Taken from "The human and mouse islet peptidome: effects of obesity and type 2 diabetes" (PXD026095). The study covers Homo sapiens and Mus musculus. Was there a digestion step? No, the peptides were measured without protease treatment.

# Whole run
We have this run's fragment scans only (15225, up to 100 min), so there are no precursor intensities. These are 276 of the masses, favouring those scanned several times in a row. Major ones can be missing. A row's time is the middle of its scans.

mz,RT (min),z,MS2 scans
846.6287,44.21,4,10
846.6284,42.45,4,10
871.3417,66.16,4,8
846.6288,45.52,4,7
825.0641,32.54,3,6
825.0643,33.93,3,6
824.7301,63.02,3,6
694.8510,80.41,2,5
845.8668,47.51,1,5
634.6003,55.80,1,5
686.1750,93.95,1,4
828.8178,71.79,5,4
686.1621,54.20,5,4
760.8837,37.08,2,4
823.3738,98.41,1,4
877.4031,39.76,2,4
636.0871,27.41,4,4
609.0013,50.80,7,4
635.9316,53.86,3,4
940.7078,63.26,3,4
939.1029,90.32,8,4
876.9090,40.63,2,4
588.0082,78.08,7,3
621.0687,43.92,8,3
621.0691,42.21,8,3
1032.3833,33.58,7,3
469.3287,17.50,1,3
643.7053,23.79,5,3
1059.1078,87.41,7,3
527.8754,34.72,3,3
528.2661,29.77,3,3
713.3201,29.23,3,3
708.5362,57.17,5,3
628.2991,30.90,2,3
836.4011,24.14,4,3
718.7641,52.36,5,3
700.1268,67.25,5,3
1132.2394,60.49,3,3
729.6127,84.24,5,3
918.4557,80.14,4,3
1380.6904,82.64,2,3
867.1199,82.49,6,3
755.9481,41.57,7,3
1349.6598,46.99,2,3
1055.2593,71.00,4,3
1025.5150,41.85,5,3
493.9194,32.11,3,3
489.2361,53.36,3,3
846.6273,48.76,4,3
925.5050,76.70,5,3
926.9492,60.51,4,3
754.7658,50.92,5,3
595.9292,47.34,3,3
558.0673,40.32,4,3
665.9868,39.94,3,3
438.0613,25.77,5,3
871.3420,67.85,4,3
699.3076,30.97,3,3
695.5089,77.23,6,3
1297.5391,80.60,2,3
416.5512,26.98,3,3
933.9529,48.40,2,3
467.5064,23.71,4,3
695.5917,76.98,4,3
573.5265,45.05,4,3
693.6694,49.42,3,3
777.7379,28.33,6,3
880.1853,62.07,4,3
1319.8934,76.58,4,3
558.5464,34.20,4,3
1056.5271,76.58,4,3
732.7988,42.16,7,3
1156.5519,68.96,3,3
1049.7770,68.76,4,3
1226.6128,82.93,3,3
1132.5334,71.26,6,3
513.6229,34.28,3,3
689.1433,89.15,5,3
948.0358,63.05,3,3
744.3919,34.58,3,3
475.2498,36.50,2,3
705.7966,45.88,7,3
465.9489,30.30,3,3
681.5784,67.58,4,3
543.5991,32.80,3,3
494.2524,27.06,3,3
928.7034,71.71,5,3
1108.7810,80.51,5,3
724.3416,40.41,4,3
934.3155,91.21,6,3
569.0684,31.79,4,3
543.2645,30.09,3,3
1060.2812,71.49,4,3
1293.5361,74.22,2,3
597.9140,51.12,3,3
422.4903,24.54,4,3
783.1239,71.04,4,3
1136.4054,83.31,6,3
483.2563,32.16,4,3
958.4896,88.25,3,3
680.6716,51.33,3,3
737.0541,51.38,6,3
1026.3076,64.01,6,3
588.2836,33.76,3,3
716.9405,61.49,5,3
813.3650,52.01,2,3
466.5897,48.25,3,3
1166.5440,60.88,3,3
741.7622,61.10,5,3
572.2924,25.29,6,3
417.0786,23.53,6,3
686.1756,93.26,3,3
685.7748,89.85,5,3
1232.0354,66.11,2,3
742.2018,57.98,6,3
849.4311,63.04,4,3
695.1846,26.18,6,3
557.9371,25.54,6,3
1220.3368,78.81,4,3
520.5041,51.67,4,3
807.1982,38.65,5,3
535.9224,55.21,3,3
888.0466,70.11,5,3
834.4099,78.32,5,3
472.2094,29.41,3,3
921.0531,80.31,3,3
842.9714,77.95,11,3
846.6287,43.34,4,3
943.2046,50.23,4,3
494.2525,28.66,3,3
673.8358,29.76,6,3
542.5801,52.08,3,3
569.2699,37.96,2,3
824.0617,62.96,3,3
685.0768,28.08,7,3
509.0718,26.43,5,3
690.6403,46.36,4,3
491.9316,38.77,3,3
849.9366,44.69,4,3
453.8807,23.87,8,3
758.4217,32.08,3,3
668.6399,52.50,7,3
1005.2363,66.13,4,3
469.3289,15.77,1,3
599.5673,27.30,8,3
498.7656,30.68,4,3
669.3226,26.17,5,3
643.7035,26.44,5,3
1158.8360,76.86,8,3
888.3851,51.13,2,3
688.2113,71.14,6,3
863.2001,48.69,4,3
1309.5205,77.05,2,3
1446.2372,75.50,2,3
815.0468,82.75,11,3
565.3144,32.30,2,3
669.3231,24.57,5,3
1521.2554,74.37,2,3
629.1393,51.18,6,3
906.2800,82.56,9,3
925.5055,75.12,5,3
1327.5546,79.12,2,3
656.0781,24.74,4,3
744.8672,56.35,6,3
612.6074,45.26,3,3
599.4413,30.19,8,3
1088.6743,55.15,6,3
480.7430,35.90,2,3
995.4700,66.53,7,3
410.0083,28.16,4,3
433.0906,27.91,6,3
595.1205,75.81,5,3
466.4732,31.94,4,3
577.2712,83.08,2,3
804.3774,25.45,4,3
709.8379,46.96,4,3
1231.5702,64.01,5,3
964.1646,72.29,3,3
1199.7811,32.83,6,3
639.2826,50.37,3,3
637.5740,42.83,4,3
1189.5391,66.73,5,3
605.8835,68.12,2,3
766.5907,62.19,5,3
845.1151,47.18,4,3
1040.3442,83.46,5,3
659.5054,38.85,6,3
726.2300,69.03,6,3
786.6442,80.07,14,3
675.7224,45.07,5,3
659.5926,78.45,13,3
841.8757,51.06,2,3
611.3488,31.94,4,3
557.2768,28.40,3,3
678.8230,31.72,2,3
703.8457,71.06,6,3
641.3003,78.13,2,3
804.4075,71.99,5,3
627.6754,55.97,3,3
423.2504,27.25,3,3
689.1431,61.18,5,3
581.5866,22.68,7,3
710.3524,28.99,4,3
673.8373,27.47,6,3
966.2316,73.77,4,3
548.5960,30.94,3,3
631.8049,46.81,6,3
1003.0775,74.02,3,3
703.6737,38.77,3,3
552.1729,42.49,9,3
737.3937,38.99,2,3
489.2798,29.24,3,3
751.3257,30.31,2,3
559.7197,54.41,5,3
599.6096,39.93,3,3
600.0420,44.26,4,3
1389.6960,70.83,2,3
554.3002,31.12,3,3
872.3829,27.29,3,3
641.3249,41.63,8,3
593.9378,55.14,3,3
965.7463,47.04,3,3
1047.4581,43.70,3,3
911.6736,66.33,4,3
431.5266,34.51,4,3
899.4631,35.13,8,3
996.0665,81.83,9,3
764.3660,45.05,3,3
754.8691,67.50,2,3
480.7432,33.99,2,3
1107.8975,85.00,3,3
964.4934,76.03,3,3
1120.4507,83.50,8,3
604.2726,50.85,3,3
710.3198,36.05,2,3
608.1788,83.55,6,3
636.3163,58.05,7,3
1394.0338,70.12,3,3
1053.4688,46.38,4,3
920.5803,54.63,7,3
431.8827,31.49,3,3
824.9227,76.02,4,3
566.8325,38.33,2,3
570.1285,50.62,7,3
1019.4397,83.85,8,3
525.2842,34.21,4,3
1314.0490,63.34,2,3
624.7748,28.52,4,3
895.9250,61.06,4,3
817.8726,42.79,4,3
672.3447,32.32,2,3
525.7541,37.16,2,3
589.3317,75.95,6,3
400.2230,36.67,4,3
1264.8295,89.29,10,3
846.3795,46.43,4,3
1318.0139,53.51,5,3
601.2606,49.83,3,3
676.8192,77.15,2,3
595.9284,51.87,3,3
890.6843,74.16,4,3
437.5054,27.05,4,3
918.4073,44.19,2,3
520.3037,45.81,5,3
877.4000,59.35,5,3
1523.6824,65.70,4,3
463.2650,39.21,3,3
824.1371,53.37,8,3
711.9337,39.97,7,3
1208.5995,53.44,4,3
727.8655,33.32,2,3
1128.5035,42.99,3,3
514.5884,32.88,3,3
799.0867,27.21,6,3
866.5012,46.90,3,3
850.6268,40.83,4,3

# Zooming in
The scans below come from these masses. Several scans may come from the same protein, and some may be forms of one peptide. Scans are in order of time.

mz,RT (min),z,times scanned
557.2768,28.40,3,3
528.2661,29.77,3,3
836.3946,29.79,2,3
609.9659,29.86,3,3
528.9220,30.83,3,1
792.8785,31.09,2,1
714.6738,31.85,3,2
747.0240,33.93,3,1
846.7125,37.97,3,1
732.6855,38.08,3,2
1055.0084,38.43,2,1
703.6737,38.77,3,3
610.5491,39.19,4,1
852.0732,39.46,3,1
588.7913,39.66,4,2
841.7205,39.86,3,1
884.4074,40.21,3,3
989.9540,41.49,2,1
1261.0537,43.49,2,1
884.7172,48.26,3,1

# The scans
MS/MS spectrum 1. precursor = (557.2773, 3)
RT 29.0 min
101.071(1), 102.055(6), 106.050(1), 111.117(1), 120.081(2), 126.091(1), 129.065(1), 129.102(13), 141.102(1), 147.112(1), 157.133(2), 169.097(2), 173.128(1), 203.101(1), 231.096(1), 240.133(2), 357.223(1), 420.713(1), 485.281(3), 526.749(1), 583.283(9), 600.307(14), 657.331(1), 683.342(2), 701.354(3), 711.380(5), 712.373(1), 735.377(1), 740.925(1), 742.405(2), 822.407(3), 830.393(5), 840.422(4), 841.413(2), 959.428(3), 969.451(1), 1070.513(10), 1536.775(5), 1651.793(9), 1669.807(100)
Top hit: RSLQDTEEKSRSFS
Estimated confidence: very strong
Peak labels: 1669.807 = parent, 600.307 = b5, 1070.513 = y9, 583.283 = y5, 102.055 = imm. E, 711.380 = y6, 830.393 = b7, 840.422 = y7, 701.354 = b6, 485.281 = b4, 959.428 = b8, 822.407 = y7-H2O, 120.081 = imm. F, 683.342 = b6-H2O, 420.713 = y7^2, 357.223 = b3, 969.451 = y8, 101.071 = imm. Q, 106.050 = y1, 657.331 = b11-NH3^2, 526.749 = y9-H2O^2

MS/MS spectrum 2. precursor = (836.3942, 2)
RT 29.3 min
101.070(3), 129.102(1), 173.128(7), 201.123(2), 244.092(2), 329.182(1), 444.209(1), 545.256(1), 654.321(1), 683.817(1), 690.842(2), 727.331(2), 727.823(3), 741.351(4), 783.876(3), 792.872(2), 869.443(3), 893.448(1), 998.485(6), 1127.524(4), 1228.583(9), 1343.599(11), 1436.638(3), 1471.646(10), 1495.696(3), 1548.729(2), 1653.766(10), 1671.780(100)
Top hit: SLQDTEEKSRSFSAS
Estimated confidence: very strong
Peak labels: 1671.780 = parent, 1343.599 = y12, 1471.646 = y13, 1228.583 = y11, 173.128 = a2, 998.485 = y9, 1127.524 = y10, 741.351 = y7, 727.823 = y13-NH3^2, 1495.696 = b13, 101.070 = imm. Q, 783.876 = b14^2, 869.443 = y8, 201.123 = b2, 1548.729 = b14-H2O, 727.331 = y13-H2O^2, 792.872 = y14^2, 654.321 = y6, 329.182 = b3, 444.209 = b4, 545.256 = b5

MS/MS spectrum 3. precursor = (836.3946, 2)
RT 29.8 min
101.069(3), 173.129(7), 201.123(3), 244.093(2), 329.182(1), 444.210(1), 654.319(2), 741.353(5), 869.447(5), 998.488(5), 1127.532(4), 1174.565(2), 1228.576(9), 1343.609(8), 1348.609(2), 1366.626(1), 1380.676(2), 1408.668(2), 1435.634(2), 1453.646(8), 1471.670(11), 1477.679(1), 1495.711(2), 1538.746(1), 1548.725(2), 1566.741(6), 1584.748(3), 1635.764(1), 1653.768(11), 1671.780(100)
Same precursor as scan 2. Recurring here: scan 2's y6, y7, y8, y9, y10, y11, y12 and y13.
Top hit: SLQDTEEKSRSFSAS
Estimated confidence: very strong
Peak labels: 1671.780 = parent, 1471.670 = y13, 1228.576 = y11, 1343.609 = y12, 1453.646 = y13-H2O, 173.129 = a2, 1566.741 = b14, 741.353 = y7, 998.488 = y9, 869.447 = y8, 1127.532 = y10, 101.069 = imm. Q, 1584.748 = y14, 201.123 = b2, 244.093 = internal QD, 1495.711 = b13, 1548.725 = b14-H2O, 1408.668 = b12, 1380.676 = a12, 654.319 = y6, 1174.565 = b10, 1538.746 = a14, 444.210 = b4, 1477.679 = b13-H2O, 329.182 = b3

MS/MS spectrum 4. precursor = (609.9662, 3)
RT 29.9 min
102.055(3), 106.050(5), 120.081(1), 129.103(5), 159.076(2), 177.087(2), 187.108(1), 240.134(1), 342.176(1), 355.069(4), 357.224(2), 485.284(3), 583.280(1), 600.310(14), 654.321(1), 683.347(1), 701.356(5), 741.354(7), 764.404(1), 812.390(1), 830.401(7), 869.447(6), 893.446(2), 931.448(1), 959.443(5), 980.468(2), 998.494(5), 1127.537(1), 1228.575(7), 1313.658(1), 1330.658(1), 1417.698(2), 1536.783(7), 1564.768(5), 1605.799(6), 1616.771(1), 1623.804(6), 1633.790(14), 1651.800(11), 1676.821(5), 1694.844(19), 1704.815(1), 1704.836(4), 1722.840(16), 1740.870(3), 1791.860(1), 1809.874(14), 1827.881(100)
Relative to scan 3, the neutral mass is about 156.10 Da heavier. Shared peaks include that scan's y6, y7, y8, y9, y10 and y11. Shifted by that mass: scan 3's b2 to 357.224 (b3 here), b3 to 485.284 (b4 here), b4 to 600.310 (b5 here), b10 to 1330.658 (b11 here), b12 to 1564.768 (b13 here).
Top hit: RSLQDTEEKSRSFSAS
Estimated confidence: very strong
Peak labels: 1827.881 = parent, 1694.844 = a15, 1722.840 = b15, 1633.790 = b14-H2O, 600.310 = b5, 1651.800 = b14, 741.354 = y7, 1228.575 = y11, 1536.783 = a13, 830.401 = b7, 869.447 = y8, 1623.804 = a14, 1564.768 = b13, 998.494 = y9, 106.050 = y1, 701.356 = b6, 959.443 = b8, 1704.836 = b15-H2O, 102.055 = imm. E, 485.284 = b4, 177.087 = y2, 357.224 = b3, 159.076 = y2-H2O, 980.468 = y9-H2O, 1417.698 = b12, 1330.658 = b11, 812.390 = b7-H2O, 683.347 = b6-H2O, 931.448 = a8, 583.280 = b5-NH3, 1127.537 = y10, 654.321 = y6, 342.176 = b6-H2O^2, 1313.658 = b11-NH3, 120.081 = imm. F

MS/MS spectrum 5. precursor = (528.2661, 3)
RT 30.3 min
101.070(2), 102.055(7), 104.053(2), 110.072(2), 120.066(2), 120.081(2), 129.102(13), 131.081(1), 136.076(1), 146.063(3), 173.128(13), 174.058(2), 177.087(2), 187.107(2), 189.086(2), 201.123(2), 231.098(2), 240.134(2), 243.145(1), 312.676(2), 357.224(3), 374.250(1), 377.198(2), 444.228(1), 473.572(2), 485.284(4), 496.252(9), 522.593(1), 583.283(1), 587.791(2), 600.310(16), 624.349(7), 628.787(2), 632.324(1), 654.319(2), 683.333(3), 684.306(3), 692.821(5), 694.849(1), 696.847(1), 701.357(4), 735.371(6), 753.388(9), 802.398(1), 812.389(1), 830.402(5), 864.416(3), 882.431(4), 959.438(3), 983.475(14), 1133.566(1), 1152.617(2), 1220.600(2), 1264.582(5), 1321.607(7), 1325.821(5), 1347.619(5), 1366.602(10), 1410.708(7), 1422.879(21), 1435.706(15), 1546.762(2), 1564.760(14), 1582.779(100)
Against scan 1, the neutral mass is about 87.03 Da lighter. Shared peaks include that scan's b3, b4, b5, b6, b7 and b8. Shifted by that mass, divided by the ion's charge: scan 1's y5 to 496.252 (y4 here), y6 to 624.349 (y5 here), y7 to 753.388 (y6 here), y7^2 to 377.198 (y6^2 here), y8 to 882.431 (y7 here).
Top hit: RSLQDTEEKSRSF
Estimated confidence: very strong
Peak labels: 1582.779 = parent, 600.310 = b5, 983.475 = y8, 753.388 = y6, 496.252 = y4, 624.349 = y5, 102.055 = imm. E, 735.371 = y6-H2O, 830.402 = b7, 882.431 = y7, 701.357 = b6, 485.284 = b4, 357.224 = b3, 959.438 = b8, 864.416 = y7-H2O, 101.070 = imm. Q, 120.081 = imm. F, 377.198 = y6^2, 587.791 = b10^2, 312.676 = y5^2, 812.389 = b7-H2O, 583.283 = b5-NH3, 243.145 = b4^2, 522.593 = parent-NH3^3

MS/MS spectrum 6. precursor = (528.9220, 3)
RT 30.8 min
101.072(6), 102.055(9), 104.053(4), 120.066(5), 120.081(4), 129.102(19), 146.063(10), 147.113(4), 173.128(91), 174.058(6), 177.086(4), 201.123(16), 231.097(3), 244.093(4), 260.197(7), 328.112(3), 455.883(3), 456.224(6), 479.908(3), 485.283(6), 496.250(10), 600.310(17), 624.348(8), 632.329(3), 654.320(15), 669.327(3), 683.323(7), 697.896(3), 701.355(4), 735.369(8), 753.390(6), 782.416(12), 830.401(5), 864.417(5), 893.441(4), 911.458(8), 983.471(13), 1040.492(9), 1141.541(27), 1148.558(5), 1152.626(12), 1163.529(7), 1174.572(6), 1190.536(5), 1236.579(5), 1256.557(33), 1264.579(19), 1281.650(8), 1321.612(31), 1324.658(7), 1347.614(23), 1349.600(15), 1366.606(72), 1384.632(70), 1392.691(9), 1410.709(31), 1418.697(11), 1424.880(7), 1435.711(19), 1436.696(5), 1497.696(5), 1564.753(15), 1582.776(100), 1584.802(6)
Compared with scan 2, the neutral mass is about 87.03 Da lighter. Recurring here: that scan's b2. Moved by the same mass: scan 2's y7 to 654.320 (y6 here), y8 to 782.416 (y7 here), y9 to 911.458 (y8 here), y10 to 1040.492 (y9 here), y11 to 1141.541 (y10 here).
Top hit: SLQDTEEKSRSFSA
Estimated confidence: very strong
Peak labels: 173.128 = a2, 1366.606 = y12-H2O, 1384.632 = y12, 1256.557 = y11, 1141.541 = y10, 201.123 = b2, 654.320 = y6, 782.416 = y7, 102.055 = imm. E, 1040.492 = y9, 911.458 = y8, 456.224 = y8^2, 1174.572 = b10, 101.072 = imm. Q, 1497.696 = y13, 244.093 = internal QD, 893.441 = y8-H2O, 177.086 = y2, 120.081 = imm. F, 231.097 = internal TE

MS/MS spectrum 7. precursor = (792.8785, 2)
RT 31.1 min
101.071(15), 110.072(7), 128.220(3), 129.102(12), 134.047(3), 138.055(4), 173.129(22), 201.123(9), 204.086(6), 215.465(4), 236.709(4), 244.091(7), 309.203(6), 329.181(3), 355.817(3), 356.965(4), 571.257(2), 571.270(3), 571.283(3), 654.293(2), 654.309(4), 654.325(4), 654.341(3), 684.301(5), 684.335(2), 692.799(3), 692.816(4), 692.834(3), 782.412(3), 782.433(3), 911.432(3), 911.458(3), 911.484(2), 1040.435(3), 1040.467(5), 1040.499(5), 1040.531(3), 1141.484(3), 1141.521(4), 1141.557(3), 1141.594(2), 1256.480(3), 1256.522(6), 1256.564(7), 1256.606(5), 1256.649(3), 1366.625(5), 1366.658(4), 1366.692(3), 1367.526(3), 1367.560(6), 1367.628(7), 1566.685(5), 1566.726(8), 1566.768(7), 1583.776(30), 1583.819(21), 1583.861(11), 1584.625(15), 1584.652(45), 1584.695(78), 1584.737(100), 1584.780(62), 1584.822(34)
Same neutral mass as scan 6, in a different charge state and at about the same time. Shared peaks include that scan's b2, y6, y7, y8, y9, y10 and y11.
Top hit: SLQDTEEKSRSFSA
Estimated confidence: strong
Peak labels: 173.129 = a2, 101.071 = imm. Q, 201.123 = b2, 1256.564 = y11, 1367.628 = y12-NH3, 684.301 = y12-NH3^2, 1040.499 = y9, 1366.625 = y12-H2O, 654.325 = y6, 692.816 = y12^2, 329.181 = b3, 1141.557 = y10, 911.458 = y8, 571.283 = y10^2, 782.412 = y7

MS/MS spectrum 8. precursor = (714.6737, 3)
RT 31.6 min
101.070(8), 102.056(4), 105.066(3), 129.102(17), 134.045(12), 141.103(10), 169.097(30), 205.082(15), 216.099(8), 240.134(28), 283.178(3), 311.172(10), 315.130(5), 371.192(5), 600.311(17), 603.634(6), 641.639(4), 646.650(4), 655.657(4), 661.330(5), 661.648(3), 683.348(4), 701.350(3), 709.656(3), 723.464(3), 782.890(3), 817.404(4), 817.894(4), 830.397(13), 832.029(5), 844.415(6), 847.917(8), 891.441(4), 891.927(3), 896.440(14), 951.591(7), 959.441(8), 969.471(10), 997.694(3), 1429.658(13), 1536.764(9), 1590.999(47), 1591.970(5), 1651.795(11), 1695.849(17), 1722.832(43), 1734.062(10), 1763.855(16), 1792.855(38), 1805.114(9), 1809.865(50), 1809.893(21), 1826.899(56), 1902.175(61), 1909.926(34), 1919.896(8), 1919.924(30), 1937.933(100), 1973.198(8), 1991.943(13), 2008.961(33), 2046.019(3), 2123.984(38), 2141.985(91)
Against scan 4, the neutral mass is about 314.12 Da heavier. The peaks in common include scan 4's b5, b6, b7, b8, b14 and b15.
Top hit: RSLQDTEEKSRSFSASQAD
Estimated confidence: very strong
Peak labels: 1937.933 = b17, 1809.865 = b16, 1722.832 = b15, 1792.855 = b16-NH3, 1909.926 = a17, 2008.961 = b18, 1919.924 = b17-H2O, 600.311 = b5, 205.082 = y2, 896.440 = b16-H2O^2, 830.397 = b7, 1991.943 = b18-NH3, 134.045 = y1, 1651.795 = b14, 969.471 = b17^2, 101.070 = imm. Q, 216.099 = internal SQ, 959.441 = b8, 315.130 = y3-H2O, 817.404 = b14-H2O^2, 817.894 = b14-NH3^2, 102.056 = imm. E, 683.348 = b6-H2O, 701.350 = b6, 782.890 = b13^2

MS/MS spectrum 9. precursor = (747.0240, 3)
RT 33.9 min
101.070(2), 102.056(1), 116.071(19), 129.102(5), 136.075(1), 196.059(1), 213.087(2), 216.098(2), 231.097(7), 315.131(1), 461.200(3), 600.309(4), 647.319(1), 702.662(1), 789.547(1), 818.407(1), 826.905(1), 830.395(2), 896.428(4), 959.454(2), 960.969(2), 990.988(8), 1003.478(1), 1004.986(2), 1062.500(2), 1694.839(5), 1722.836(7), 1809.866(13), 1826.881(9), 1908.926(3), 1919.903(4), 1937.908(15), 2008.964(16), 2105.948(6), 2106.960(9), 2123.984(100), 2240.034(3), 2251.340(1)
Compared with scan 8, this peptide measures about 97.05 Da heavier. Recurring here: that scan's b5, b7, b15, b16 and b18. Shifted by that mass: scan 8's y1 to 231.097 (y2 here).
Top hit: RSLQDTEEKSRSFSASQADP
Estimated confidence: strong
Peak labels: 2123.984 = b19, 116.071 = y1, 2008.964 = b18, 1809.866 = b16, 2106.960 = b19-NH3, 1722.836 = b15, 231.097 = y2, 1694.839 = a15, 600.309 = b5, 896.428 = b16-H2O^2, 1919.903 = b17-H2O, 1062.500 = b19^2, 830.395 = b7, 1004.986 = b18^2, 213.087 = y2-H2O, 101.070 = imm. Q, 216.098 = internal SQ, 102.056 = imm. E, 315.131 = internal QAD

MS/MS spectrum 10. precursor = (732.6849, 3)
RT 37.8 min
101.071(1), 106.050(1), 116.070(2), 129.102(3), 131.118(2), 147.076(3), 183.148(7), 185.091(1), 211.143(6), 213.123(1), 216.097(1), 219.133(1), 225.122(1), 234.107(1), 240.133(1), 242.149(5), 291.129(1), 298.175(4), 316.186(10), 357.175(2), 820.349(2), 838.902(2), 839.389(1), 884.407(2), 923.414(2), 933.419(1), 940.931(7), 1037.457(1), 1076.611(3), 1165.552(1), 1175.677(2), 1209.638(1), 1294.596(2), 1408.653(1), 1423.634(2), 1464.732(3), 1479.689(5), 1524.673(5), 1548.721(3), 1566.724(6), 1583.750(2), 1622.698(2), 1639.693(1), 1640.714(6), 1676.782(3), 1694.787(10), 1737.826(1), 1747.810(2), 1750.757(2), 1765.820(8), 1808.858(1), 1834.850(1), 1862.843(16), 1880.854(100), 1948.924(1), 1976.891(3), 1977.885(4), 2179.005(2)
Top hit: LQDTEEKSRSFSASQADPLS
Estimated confidence: very strong
Peak labels: 1880.854 = b17, 1862.843 = b17-H2O, 1694.787 = b15, 316.186 = y3, 1765.820 = b16, 183.148 = internal PL-CO, 940.931 = b17^2, 211.143 = internal PL, 1566.724 = b14, 242.149 = b2, 1479.689 = b13, 1977.885 = b18, 298.175 = y3-H2O, 1676.782 = b15-H2O, 1548.721 = b14-H2O, 1747.810 = b16-H2O, 357.175 = b3, 838.902 = b15-H2O^2, 106.050 = y1, 101.071 = imm. Q, 1737.826 = a16, 225.122 = b2-NH3, 216.097 = internal SQ, 219.133 = y2, 839.389 = b15-NH3^2, 1408.653 = b12

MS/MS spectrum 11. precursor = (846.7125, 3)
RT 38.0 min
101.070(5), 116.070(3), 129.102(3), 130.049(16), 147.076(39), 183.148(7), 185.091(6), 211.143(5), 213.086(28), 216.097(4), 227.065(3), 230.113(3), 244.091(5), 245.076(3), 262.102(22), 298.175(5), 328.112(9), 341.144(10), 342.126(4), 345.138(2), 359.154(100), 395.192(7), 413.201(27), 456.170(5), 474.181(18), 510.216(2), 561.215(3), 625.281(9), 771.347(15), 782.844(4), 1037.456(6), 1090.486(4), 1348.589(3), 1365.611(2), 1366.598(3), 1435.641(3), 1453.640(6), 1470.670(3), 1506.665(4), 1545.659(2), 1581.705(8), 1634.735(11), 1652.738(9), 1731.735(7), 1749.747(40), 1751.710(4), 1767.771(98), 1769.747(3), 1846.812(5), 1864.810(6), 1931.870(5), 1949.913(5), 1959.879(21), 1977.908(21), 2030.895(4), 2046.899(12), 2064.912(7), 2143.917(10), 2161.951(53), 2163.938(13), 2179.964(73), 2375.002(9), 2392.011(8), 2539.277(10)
Top hit: QDTEEKSRSFSASQADPLSDPDQ
Estimated confidence: very strong
Peak labels: 359.154 = y3, 1767.771 = b16, 2179.964 = b20, 2161.951 = b20-H2O, 1749.747 = b16-H2O, 147.076 = y1, 213.086 = internal DP, 413.201 = internal DPLS, 262.102 = y2, 1959.879 = b18-H2O, 1977.908 = b18, 474.181 = b4, 130.049 = y1-NH3, 771.347 = y7, 1634.735 = b15-H2O, 341.144 = y3-H2O, 1652.738 = b15, 2375.002 = b22-NH3, 625.281 = internal PLSDPD, 328.112 = b3-NH3, 1581.705 = b14, 183.148 = internal PL-CO, 2064.912 = b19, 185.091 = internal DP-CO, 1864.810 = b17, 1453.640 = b13, 244.091 = b2, 298.175 = internal PLS, 1846.812 = b17-H2O, 211.143 = internal PL, 456.170 = b4-H2O, 101.070 = a1, 1949.913 = a18, 342.126 = y3-NH3, 1090.486 = b20^2, 782.844 = b14-NH3^2, 216.097 = a2, 1435.641 = b13-H2O, 561.215 = y5, 245.076 = y2-NH3, 227.065 = b2-NH3, 1348.589 = b12-H2O, 345.138 = b3

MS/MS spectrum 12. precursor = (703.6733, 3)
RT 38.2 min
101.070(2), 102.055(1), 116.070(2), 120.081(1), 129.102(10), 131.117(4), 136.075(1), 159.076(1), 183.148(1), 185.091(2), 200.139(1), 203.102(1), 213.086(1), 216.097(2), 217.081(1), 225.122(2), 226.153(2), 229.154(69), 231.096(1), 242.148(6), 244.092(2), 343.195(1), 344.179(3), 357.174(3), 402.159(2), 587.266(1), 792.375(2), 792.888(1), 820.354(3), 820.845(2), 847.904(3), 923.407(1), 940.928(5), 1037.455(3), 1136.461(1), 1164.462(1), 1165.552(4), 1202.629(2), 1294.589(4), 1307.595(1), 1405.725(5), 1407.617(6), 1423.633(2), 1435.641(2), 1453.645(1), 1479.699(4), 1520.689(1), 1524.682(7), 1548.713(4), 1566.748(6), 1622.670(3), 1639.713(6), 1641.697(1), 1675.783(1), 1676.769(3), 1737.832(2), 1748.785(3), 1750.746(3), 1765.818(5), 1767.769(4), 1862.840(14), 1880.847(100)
Compared with scan 10, the neutral mass is about 87.03 Da lighter. Shared peaks include that scan's b2, b3, b13, b16, b17 and b17^2. Moved by the same mass: scan 10's y3 to 229.154 (y2 here).
Top hit: LQDTEEKSRSFSASQADPL
Estimated confidence: strong
Peak labels: 1880.847 = b17, 229.154 = y2, 1862.840 = b17-H2O, 242.148 = b2, 940.928 = b17^2, 1765.818 = b16, 1479.699 = b13, 1548.713 = b14-H2O, 1676.769 = b15-H2O, 344.179 = y3, 847.904 = b15^2, 357.174 = b3, 1748.785 = b16-NH3, 225.122 = b2-NH3, 101.070 = imm. Q, 402.159 = internal SQAD, 185.091 = internal DP-CO, 244.092 = internal QD, 216.097 = internal SQ, 1737.832 = a16, 102.055 = imm. E, 203.102 = internal TE-CO, 213.086 = internal DP, 120.081 = imm. F, 231.096 = internal TE, 217.081 = internal DT, 159.076 = internal SA, 587.266 = b5

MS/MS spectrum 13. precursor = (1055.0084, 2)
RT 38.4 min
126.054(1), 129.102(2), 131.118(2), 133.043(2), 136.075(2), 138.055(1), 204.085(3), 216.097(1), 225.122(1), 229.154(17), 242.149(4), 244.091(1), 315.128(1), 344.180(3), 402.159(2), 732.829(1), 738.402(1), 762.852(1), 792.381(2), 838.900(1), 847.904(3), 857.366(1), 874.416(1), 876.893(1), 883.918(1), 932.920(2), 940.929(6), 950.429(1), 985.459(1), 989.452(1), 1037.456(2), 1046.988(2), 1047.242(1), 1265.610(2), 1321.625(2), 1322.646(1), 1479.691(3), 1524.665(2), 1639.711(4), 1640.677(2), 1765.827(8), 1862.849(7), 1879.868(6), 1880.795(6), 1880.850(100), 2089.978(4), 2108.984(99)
The same neutral mass as scan 12, at another charge and at about the same time. Shared peaks include that scan's b2, b13, b15^2, b16, b17, b17^2, y2 and y3.
Top hit: LQDTEEKSRSFSASQADPL
Estimated confidence: strong
Peak labels: 1880.850 = b17, 229.154 = y2, 1765.827 = b16, 1862.849 = b17-H2O, 940.929 = b17^2, 242.149 = b2, 1479.691 = b13, 847.904 = b15^2, 344.180 = y3, 402.159 = internal SQAD, 1265.610 = y12, 1321.625 = b11, 874.416 = b16-H2O^2, 216.097 = internal SQ, 315.128 = internal QAD, 244.091 = internal QD, 225.122 = b2-NH3, 838.900 = b15-H2O^2, 989.452 = b18^2

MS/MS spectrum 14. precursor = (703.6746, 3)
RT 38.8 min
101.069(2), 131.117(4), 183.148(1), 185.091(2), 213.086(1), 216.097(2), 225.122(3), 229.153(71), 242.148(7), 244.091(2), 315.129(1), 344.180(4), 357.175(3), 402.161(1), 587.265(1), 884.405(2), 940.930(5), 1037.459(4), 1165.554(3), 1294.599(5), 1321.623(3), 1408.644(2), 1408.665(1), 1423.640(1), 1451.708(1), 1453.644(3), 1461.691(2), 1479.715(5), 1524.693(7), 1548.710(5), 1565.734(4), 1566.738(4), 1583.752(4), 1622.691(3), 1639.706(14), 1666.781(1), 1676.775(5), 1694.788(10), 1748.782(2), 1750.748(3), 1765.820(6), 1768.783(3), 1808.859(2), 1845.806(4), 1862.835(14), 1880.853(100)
The same neutral mass as scan 13, at another charge and at about the same time. The peaks in common include that scan's b2, b11, b16, b17, b17^2, y2 and y3.
Top hit: LQDTEEKSRSFSASQADPL
Estimated confidence: very strong
Peak labels: 1880.853 = b17, 229.153 = y2, 1862.835 = b17-H2O, 1694.788 = b15, 242.148 = b2, 1765.820 = b16, 1548.710 = b14-H2O, 1676.775 = b15-H2O, 940.930 = b17^2, 1566.738 = b14, 344.180 = y3, 357.175 = b3, 1321.623 = b11, 225.122 = b2-NH3, 216.097 = internal SQ, 185.091 = internal DP-CO, 244.091 = internal QD, 1461.691 = b13-H2O, 101.069 = imm. Q, 213.086 = internal DP, 402.161 = internal SQAD, 1408.665 = b12, 587.265 = b5, 315.129 = internal QAD

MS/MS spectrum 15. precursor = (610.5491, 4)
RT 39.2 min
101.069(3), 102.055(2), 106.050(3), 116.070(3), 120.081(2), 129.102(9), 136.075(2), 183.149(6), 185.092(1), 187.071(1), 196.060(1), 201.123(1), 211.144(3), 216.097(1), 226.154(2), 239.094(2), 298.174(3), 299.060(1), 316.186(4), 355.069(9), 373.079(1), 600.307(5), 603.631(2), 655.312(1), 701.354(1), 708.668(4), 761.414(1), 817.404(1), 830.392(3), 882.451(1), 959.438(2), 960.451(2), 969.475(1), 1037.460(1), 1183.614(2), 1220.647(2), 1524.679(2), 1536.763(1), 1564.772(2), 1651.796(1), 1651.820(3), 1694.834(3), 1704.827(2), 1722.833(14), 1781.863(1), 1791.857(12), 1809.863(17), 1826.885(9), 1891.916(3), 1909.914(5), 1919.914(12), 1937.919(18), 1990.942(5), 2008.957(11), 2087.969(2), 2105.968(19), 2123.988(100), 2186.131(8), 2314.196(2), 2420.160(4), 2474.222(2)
Relative to scan 9, the neutral mass is about 200.12 Da heavier. Recurring here: that scan's b5, b7, b15, b16, b18 and b19. Shifted by that mass: scan 9's y1 to 316.186 (y3 here).
Top hit: RSLQDTEEKSRSFSASQADPLS
Estimated confidence: very strong
Peak labels: 2123.988 = b19, 2105.968 = b19-H2O, 1937.919 = b17, 1809.863 = b16, 1722.833 = b15, 1791.857 = b16-H2O, 1919.914 = b17-H2O, 2008.957 = b18, 183.149 = internal PL-CO, 600.307 = b5, 1990.942 = b18-H2O, 316.186 = y3, 708.668 = b19^3, 830.392 = b7, 1694.834 = a15, 211.144 = internal PL, 106.050 = y1, 298.174 = y3-H2O, 101.069 = imm. Q, 1564.772 = b13, 102.055 = imm. E, 1704.827 = b15-H2O, 960.451 = b17-H2O^2, 120.081 = imm. F, 959.438 = b8, 216.097 = internal SQ, 1536.763 = a13, 1781.863 = a16, 701.354 = b6, 1651.796 = b14, 201.123 = y2-H2O, 817.404 = b14-H2O^2, 187.071 = internal AD

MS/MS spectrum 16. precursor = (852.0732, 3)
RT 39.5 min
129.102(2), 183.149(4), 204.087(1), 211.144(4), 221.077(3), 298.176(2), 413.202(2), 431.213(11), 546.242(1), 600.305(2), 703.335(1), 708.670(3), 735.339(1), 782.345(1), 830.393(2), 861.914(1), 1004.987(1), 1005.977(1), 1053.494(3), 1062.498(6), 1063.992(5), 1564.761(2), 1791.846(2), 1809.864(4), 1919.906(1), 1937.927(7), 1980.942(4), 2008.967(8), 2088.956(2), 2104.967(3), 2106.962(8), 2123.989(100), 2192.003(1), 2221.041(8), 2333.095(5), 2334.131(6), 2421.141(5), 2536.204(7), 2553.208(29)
Relative to scan 15, the neutral mass is about 115.03 Da heavier. The peaks in common include scan 15's b5, b7, b13, b16, b17, b18 and b19. Moved by the same mass: scan 15's y1 to 221.077 (y2 here), y3 to 431.213 (y4 here).
Top hit: RSLQDTEEKSRSFSASQADPLSD
Estimated confidence: very strong
Peak labels: 2123.989 = b19, 431.213 = y4, 2221.041 = b20, 2008.967 = b18, 2106.962 = b19-NH3, 1937.927 = b17, 2334.131 = b21, 1062.498 = b19^2, 2421.141 = b22, 211.144 = internal PL, 183.149 = internal PL-CO, 1809.864 = b16, 221.077 = y2, 1053.494 = b19-H2O^2, 298.176 = internal PLS, 600.305 = b5, 1791.846 = b16-H2O, 830.393 = b7, 413.202 = y4-H2O, 1564.761 = b13, 1919.906 = b17-H2O, 861.914 = b15^2, 1004.987 = b18^2, 546.242 = y5

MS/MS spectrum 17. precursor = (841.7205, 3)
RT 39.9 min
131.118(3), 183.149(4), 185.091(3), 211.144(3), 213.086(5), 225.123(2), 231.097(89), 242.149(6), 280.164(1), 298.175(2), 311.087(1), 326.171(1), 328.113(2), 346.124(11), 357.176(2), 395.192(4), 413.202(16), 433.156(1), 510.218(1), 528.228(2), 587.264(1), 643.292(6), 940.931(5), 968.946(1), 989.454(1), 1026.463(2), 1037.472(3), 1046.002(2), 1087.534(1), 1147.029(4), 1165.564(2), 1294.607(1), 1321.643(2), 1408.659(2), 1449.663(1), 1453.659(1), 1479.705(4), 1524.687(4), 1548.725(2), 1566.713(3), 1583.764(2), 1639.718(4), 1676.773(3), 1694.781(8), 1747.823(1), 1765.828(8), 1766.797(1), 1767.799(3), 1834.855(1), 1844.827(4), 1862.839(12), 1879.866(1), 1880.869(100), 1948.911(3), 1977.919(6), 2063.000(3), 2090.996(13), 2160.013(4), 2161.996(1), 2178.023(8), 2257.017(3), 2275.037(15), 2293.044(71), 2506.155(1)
Relative to scan 10, this peptide measures about 327.11 Da heavier. The peaks in common include scan 10's b3, b12, b13, b15, b16, b17, b17^2 and b18. Moved by the same mass: that scan's y1 to 433.156 (y4 here), y3 to 643.292 (y6 here).
Top hit: LQDTEEKSRSFSASQADPLSDPD
Estimated confidence: very strong
Peak labels: 1880.869 = b17, 231.097 = y2, 2293.044 = b21, 413.202 = internal DPLS, 2275.037 = b21-H2O, 2090.996 = b19, 1862.839 = b17-H2O, 346.124 = y3, 2178.023 = b20, 1694.781 = b15, 1765.828 = b16, 643.292 = y6, 1977.919 = b18, 242.149 = b2, 940.931 = b17^2, 213.086 = y2-H2O, 2160.013 = b20-H2O, 1479.705 = b13, 183.149 = internal PL-CO, 1147.029 = b21^2, 211.144 = internal PL, 2063.000 = a19, 1676.773 = b15-H2O, 357.176 = b3, 298.175 = internal PLS, 328.113 = y3-H2O, 1321.643 = b11, 1548.725 = b14-H2O, 528.228 = y5-H2O, 1408.659 = b12, 1046.002 = b19^2, 225.123 = b2-NH3, 1747.823 = b16-H2O, 989.454 = b18^2, 968.946 = y18^2, 1087.534 = b9, 280.164 = internal PLS-H2O, 587.264 = b5, 326.171 = internal DPL, 433.156 = y4

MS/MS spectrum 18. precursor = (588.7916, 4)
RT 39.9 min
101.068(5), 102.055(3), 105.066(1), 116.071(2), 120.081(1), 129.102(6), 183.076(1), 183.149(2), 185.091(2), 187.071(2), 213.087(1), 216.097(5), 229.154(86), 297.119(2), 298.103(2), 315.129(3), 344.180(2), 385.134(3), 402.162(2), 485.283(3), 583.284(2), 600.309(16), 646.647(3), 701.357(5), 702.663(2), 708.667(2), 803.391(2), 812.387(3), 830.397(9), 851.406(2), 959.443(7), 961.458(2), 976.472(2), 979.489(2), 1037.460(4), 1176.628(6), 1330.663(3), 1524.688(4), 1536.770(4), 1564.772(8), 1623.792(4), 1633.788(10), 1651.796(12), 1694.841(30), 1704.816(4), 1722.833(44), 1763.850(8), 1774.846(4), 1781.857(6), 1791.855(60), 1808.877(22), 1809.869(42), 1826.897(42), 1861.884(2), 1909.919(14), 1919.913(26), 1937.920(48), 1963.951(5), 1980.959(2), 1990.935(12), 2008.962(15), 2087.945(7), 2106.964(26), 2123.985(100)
Relative to scan 15, this peptide measures about 87.03 Da lighter. The peaks in common include scan 15's b13, b14, b15, b16, b17, b18, b19 and b19^3. Moved by the same mass: that scan's y3 to 229.154 (y2 here).
Top hit: RSLQDTEEKSRSFSASQADPL
Estimated confidence: very strong
Peak labels: 2123.985 = b19, 229.154 = y2, 1791.855 = b16-H2O, 1937.920 = b17, 1722.833 = b15, 1809.869 = b16, 1694.841 = a15, 1919.913 = b17-H2O, 2106.964 = b19-NH3, 600.309 = b5, 2008.962 = b18, 1909.919 = a17, 1651.796 = b14, 1990.935 = b18-H2O, 1633.788 = b14-H2O, 830.397 = b7, 1564.772 = b13, 959.443 = b8, 701.357 = b6, 216.097 = internal SQ, 1536.770 = a13, 1704.816 = b15-H2O, 1330.663 = b11, 315.129 = internal QAD, 102.055 = imm. E, 485.283 = b4, 646.647 = b17^3, 812.387 = b7-H2O, 344.180 = y3, 1980.959 = a18, 185.091 = internal DP-CO, 708.667 = b19^3, 402.162 = internal SQAD, 187.071 = internal AD, 583.284 = b5-NH3, 120.081 = imm. F, 213.087 = internal DP

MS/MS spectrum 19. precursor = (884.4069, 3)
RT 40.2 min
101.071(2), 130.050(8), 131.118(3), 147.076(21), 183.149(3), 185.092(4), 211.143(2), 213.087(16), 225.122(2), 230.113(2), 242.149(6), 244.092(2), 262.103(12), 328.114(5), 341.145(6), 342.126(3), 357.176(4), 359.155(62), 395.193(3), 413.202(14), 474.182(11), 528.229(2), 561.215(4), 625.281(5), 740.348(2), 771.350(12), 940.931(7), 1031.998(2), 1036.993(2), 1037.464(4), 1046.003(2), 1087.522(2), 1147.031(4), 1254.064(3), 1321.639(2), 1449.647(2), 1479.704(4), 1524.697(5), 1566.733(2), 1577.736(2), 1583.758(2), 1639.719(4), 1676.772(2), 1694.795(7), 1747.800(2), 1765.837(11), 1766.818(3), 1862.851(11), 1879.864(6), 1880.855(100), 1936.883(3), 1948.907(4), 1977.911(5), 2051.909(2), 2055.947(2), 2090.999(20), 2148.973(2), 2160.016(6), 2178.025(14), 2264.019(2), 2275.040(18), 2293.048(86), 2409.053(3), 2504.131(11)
Relative to scan 11, this peptide measures about 113.08 Da heavier. Shared peaks include that scan's y1, y2, y3, y5 and y7. Moved by the same mass: that scan's b2 to 357.176 (b3 here), b13 to 1566.733 (b14 here), b14 to 1694.795 (b15 here), b15 to 1765.837 (b16 here), b16 to 1880.855 (b17 here).
Top hit: LQDTEEKSRSFSASQADPLSDPDQ
Estimated confidence: very strong
Peak labels: 1880.855 = b17, 2293.048 = b21, 359.155 = y3, 147.076 = y1, 2090.999 = b19, 2275.040 = b21-H2O, 213.087 = internal DP, 413.202 = internal DPLS, 2178.025 = b20, 262.103 = y2, 771.350 = y7, 474.182 = y4, 1862.851 = b17-H2O, 1765.837 = b16, 130.050 = y1-NH3, 1694.795 = b15, 940.931 = b17^2, 242.149 = b2, 341.145 = y3-H2O, 2160.016 = b20-H2O, 1977.911 = b18, 328.114 = internal DPD, 625.281 = internal PLSDPD, 185.092 = internal DP-CO, 357.176 = b3, 1479.704 = b13, 561.215 = y5, 1147.031 = b21^2, 183.149 = internal PL-CO, 342.126 = y3-NH3, 244.092 = y2-H2O, 1566.733 = b14, 1321.639 = b11, 211.143 = internal PL, 1036.993 = b19-H2O^2, 1046.003 = b19^2, 225.122 = b2-NH3, 101.071 = imm. Q, 1676.772 = b15-H2O

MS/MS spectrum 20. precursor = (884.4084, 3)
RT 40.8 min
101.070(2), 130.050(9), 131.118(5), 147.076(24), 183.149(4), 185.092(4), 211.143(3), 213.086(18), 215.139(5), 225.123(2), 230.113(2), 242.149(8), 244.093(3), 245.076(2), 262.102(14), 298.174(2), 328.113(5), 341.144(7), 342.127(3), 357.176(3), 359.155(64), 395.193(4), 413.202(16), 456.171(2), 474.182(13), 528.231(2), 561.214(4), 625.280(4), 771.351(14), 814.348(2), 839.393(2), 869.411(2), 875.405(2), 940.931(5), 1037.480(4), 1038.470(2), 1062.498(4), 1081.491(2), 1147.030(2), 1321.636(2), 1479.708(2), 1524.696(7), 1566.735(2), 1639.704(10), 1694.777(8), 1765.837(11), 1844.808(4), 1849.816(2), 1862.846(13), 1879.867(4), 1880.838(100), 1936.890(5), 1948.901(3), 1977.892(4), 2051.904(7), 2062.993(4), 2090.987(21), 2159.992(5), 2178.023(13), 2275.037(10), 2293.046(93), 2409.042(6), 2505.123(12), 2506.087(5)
Same precursor as scan 19. Recurring here: that scan's b21, b21^2, y1, y2, y3, y4, y5 and y7.
Top hit: LQDTEEKSRSFSASQADPLSDPDQ
Estimated confidence: very strong
Peak labels: 1880.838 = b17, 2293.046 = b21, 359.155 = y3, 147.076 = y1, 2090.987 = b19, 213.086 = internal DP, 413.202 = internal DPLS, 771.351 = y7, 262.102 = y2, 1862.846 = b17-H2O, 474.182 = y4, 2178.023 = b20, 2505.123 = b23, 1765.837 = b16, 2275.037 = b21-H2O, 130.050 = y1-NH3, 1694.777 = b15, 242.149 = b2, 341.144 = y3-H2O, 940.931 = b17^2, 2159.992 = b20-H2O, 328.113 = internal DPD, 2062.993 = a19, 185.092 = internal DP-CO, 625.280 = internal PLSDPD, 1977.892 = b18, 183.149 = internal PL-CO, 561.214 = y5, 1037.480 = b19-NH3^2, 211.143 = internal PL, 357.176 = b3, 342.127 = y3-NH3, 244.093 = y2-H2O, 1566.735 = b14, 1479.708 = b13, 245.076 = y2-NH3, 225.123 = b2-NH3, 839.393 = b15-NH3^2, 1147.030 = b21^2, 1321.636 = b11, 101.070 = imm. Q, 298.174 = internal PLS, 456.171 = y4-H2O

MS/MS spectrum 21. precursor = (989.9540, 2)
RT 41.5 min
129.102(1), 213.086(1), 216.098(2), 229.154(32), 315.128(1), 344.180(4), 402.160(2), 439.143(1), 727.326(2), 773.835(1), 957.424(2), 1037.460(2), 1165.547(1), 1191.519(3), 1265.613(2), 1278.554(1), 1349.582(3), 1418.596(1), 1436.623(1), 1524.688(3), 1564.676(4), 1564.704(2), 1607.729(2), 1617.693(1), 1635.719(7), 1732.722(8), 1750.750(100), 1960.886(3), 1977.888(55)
Compared with scan 12, the neutral mass is about 130.10 Da lighter. Shared peaks include scan 12's y2 and y3. Moved by the same mass: scan 12's b13 to 1349.582 (b12 here), b16 to 1635.719 (b15 here), b17 to 1750.750 (b16 here).
Top hit: (pyro)-QDTEEKSRSFSASQADPL
Estimated confidence: very strong
Peak labels: 1750.750 = b16, 229.154 = y2, 1732.722 = b16-H2O, 1635.719 = b15, 1564.676 = b14, 344.180 = y3, 1349.582 = b12, 1191.519 = b10, 1265.613 = y12, 402.160 = internal SQAD, 957.424 = b8, 1607.729 = a15, 216.098 = internal SQ, 213.086 = internal DP, 1617.693 = b15-H2O, 439.143 = b4-H2O, 1436.623 = b13, 773.835 = b14-H2O^2, 1278.554 = b11, 315.128 = internal QAD

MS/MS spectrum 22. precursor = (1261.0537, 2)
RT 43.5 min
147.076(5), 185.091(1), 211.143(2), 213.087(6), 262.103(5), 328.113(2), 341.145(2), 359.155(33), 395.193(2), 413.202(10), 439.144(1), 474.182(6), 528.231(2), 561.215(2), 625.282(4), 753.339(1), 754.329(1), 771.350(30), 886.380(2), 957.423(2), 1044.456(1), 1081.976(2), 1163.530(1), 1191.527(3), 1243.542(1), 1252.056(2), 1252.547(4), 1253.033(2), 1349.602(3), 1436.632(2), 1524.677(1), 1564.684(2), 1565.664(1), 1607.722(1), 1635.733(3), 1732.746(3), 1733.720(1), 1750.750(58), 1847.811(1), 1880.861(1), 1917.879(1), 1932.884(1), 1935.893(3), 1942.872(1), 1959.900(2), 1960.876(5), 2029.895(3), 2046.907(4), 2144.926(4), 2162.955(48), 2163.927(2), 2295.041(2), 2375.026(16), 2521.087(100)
Relative to scan 11, the neutral mass is about 17.02 Da lighter. Recurring here: scan 11's y1, y2, y3, y5 and y7. Shifted by that mass: scan 11's b3 to 328.113, b13 to 1436.632, b14 to 1564.684, b15 to 1635.733, b16 to 1750.750.
Top hit: (pyro)-QDTEEKSRSFSASQADPLSDPDQ
Estimated confidence: very strong
Peak labels: 2521.087 = parent, 1750.750 = b16, 2162.955 = b20, 359.155 = y3, 771.350 = y7, 2375.026 = b22, 413.202 = internal DPLS, 474.182 = y4, 213.087 = internal DP, 1960.876 = b18, 262.103 = y2, 147.076 = y1, 2144.926 = b20-H2O, 625.282 = internal PLSDPD, 2046.907 = y19-H2O, 1252.547 = parent-NH3^2, 1349.602 = b12, 1635.733 = b15, 1732.746 = b16-H2O, 1191.527 = b10, 1935.893 = y18, 2029.895 = b19-H2O, 561.215 = y5, 957.423 = b8, 1564.684 = b14, 2295.041 = y21, 886.380 = y8, 1081.976 = b20^2, 1436.632 = b13, 1252.056 = parent-H2O^2, 341.145 = y3-H2O, 211.143 = internal PL, 328.113 = b3, 1942.872 = b18-H2O, 185.091 = internal DP-CO, 754.329 = y7-NH3, 1733.720 = b16-NH3, 753.339 = y7-H2O, 1044.456 = b9, 1847.811 = b17, 1243.542 = y12, 1932.884 = a18, 1917.879 = y18-H2O, 1163.530 = a10, 439.144 = b4-H2O, 1607.722 = a15

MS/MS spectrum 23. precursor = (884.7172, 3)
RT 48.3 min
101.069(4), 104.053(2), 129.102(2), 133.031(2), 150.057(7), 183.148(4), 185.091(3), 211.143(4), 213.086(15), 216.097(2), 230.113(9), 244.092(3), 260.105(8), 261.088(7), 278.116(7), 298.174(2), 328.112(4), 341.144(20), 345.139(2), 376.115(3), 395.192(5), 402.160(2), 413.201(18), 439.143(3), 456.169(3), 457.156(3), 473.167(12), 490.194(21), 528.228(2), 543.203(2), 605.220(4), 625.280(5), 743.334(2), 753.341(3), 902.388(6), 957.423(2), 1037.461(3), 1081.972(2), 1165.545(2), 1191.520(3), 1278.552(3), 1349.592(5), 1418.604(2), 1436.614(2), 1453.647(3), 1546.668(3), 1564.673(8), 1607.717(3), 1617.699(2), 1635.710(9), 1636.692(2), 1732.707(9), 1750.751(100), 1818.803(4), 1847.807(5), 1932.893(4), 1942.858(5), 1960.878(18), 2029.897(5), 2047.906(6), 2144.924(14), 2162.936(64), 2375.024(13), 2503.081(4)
Against scan 22, this peptide measures about 131.04 Da heavier. Recurring here: that scan's b14, b15, b16, b17, b18, b20, b20^2 and b22. Shifted by that mass: that scan's y1 to 278.116 (y2 here), y3 to 490.194 (y4 here), y4 to 605.220 (y5 here), y7 to 902.388 (y8 here).
Top hit: (pyro)-QDTEEKSRSFSASQADPLSDPDQM
Estimated confidence: very strong
Peak labels: 1750.751 = b16, 2162.936 = b20, 490.194 = y4, 341.144 = internal PDQ, 1960.878 = b18, 413.201 = internal DPLS, 213.086 = internal DP, 2144.924 = b20-H2O, 2375.024 = b22, 473.167 = y4-NH3, 1635.710 = b15, 260.105 = y2-H2O, 1564.673 = b14, 261.088 = y2-NH3, 278.116 = y2, 150.057 = y1, 902.388 = y8, 2047.906 = b19, 625.280 = internal PLSDPD, 1349.592 = b12, 2029.897 = b19-H2O, 1847.807 = b17, 1942.858 = b18-H2O, 1932.893 = a18, 183.148 = internal PL-CO, 328.112 = b3, 2503.081 = b23, 211.143 = internal PL, 605.220 = y5, 1546.668 = b14-H2O, 439.143 = b4-H2O, 456.169 = internal DPDQ, 185.091 = internal DP-CO, 376.115 = y3-NH3, 1191.520 = b10, 1607.717 = a15, 244.092 = internal DQ, 457.156 = b4, 1278.552 = b11, 298.174 = internal PLS, 957.423 = b8, 1617.699 = b15-H2O, 104.053 = imm. M, 216.097 = internal SQ, 402.160 = internal SQAD, 1081.972 = b20^2, 1418.604 = b13-H2O, 1436.614 = b13

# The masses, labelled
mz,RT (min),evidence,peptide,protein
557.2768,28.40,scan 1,RSLQDTEEKSRSFS,GCG
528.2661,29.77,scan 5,RSLQDTEEKSRSF,GCG
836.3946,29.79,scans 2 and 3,SLQDTEEKSRSFSAS,GCG
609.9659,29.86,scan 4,RSLQDTEEKSRSFSAS,GCG
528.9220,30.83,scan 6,SLQDTEEKSRSFSA,GCG
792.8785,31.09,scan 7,SLQDTEEKSRSFSA,GCG
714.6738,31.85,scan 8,RSLQDTEEKSRSFSASQAD,GCG
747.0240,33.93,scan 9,RSLQDTEEKSRSFSASQADP,GCG
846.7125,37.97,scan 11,QDTEEKSRSFSASQADPLSDPDQ,GCG
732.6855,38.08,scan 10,LQDTEEKSRSFSASQADPLS,GCG
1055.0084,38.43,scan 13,LQDTEEKSRSFSASQADPL,GCG
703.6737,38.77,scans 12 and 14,LQDTEEKSRSFSASQADPL,GCG
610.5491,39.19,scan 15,RSLQDTEEKSRSFSASQADPLS,GCG
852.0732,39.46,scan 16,RSLQDTEEKSRSFSASQADPLSD,GCG
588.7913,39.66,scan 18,RSLQDTEEKSRSFSASQADPL,GCG
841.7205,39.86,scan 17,LQDTEEKSRSFSASQADPLSDPD,GCG
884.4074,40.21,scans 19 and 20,LQDTEEKSRSFSASQADPLSDPDQ,GCG
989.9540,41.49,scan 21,(pyro)-QDTEEKSRSFSASQADPL,GCG
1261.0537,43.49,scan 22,(pyro)-QDTEEKSRSFSASQADPLSDPDQ,GCG
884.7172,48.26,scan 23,(pyro)-QDTEEKSRSFSASQADPLSDPDQM,GCG

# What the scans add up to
- Scans 1, 2, 3, 4, 5, 6, 7, 8, 9, 10, 11, 12, 13, 14, 15, 16, 17, 18, 19, 20, 21, 22 and 23: 17 peptides of Pro-glucagon (GCG, P01275, Homo sapiens). These scans cover residues 21-47 of its 180 residues.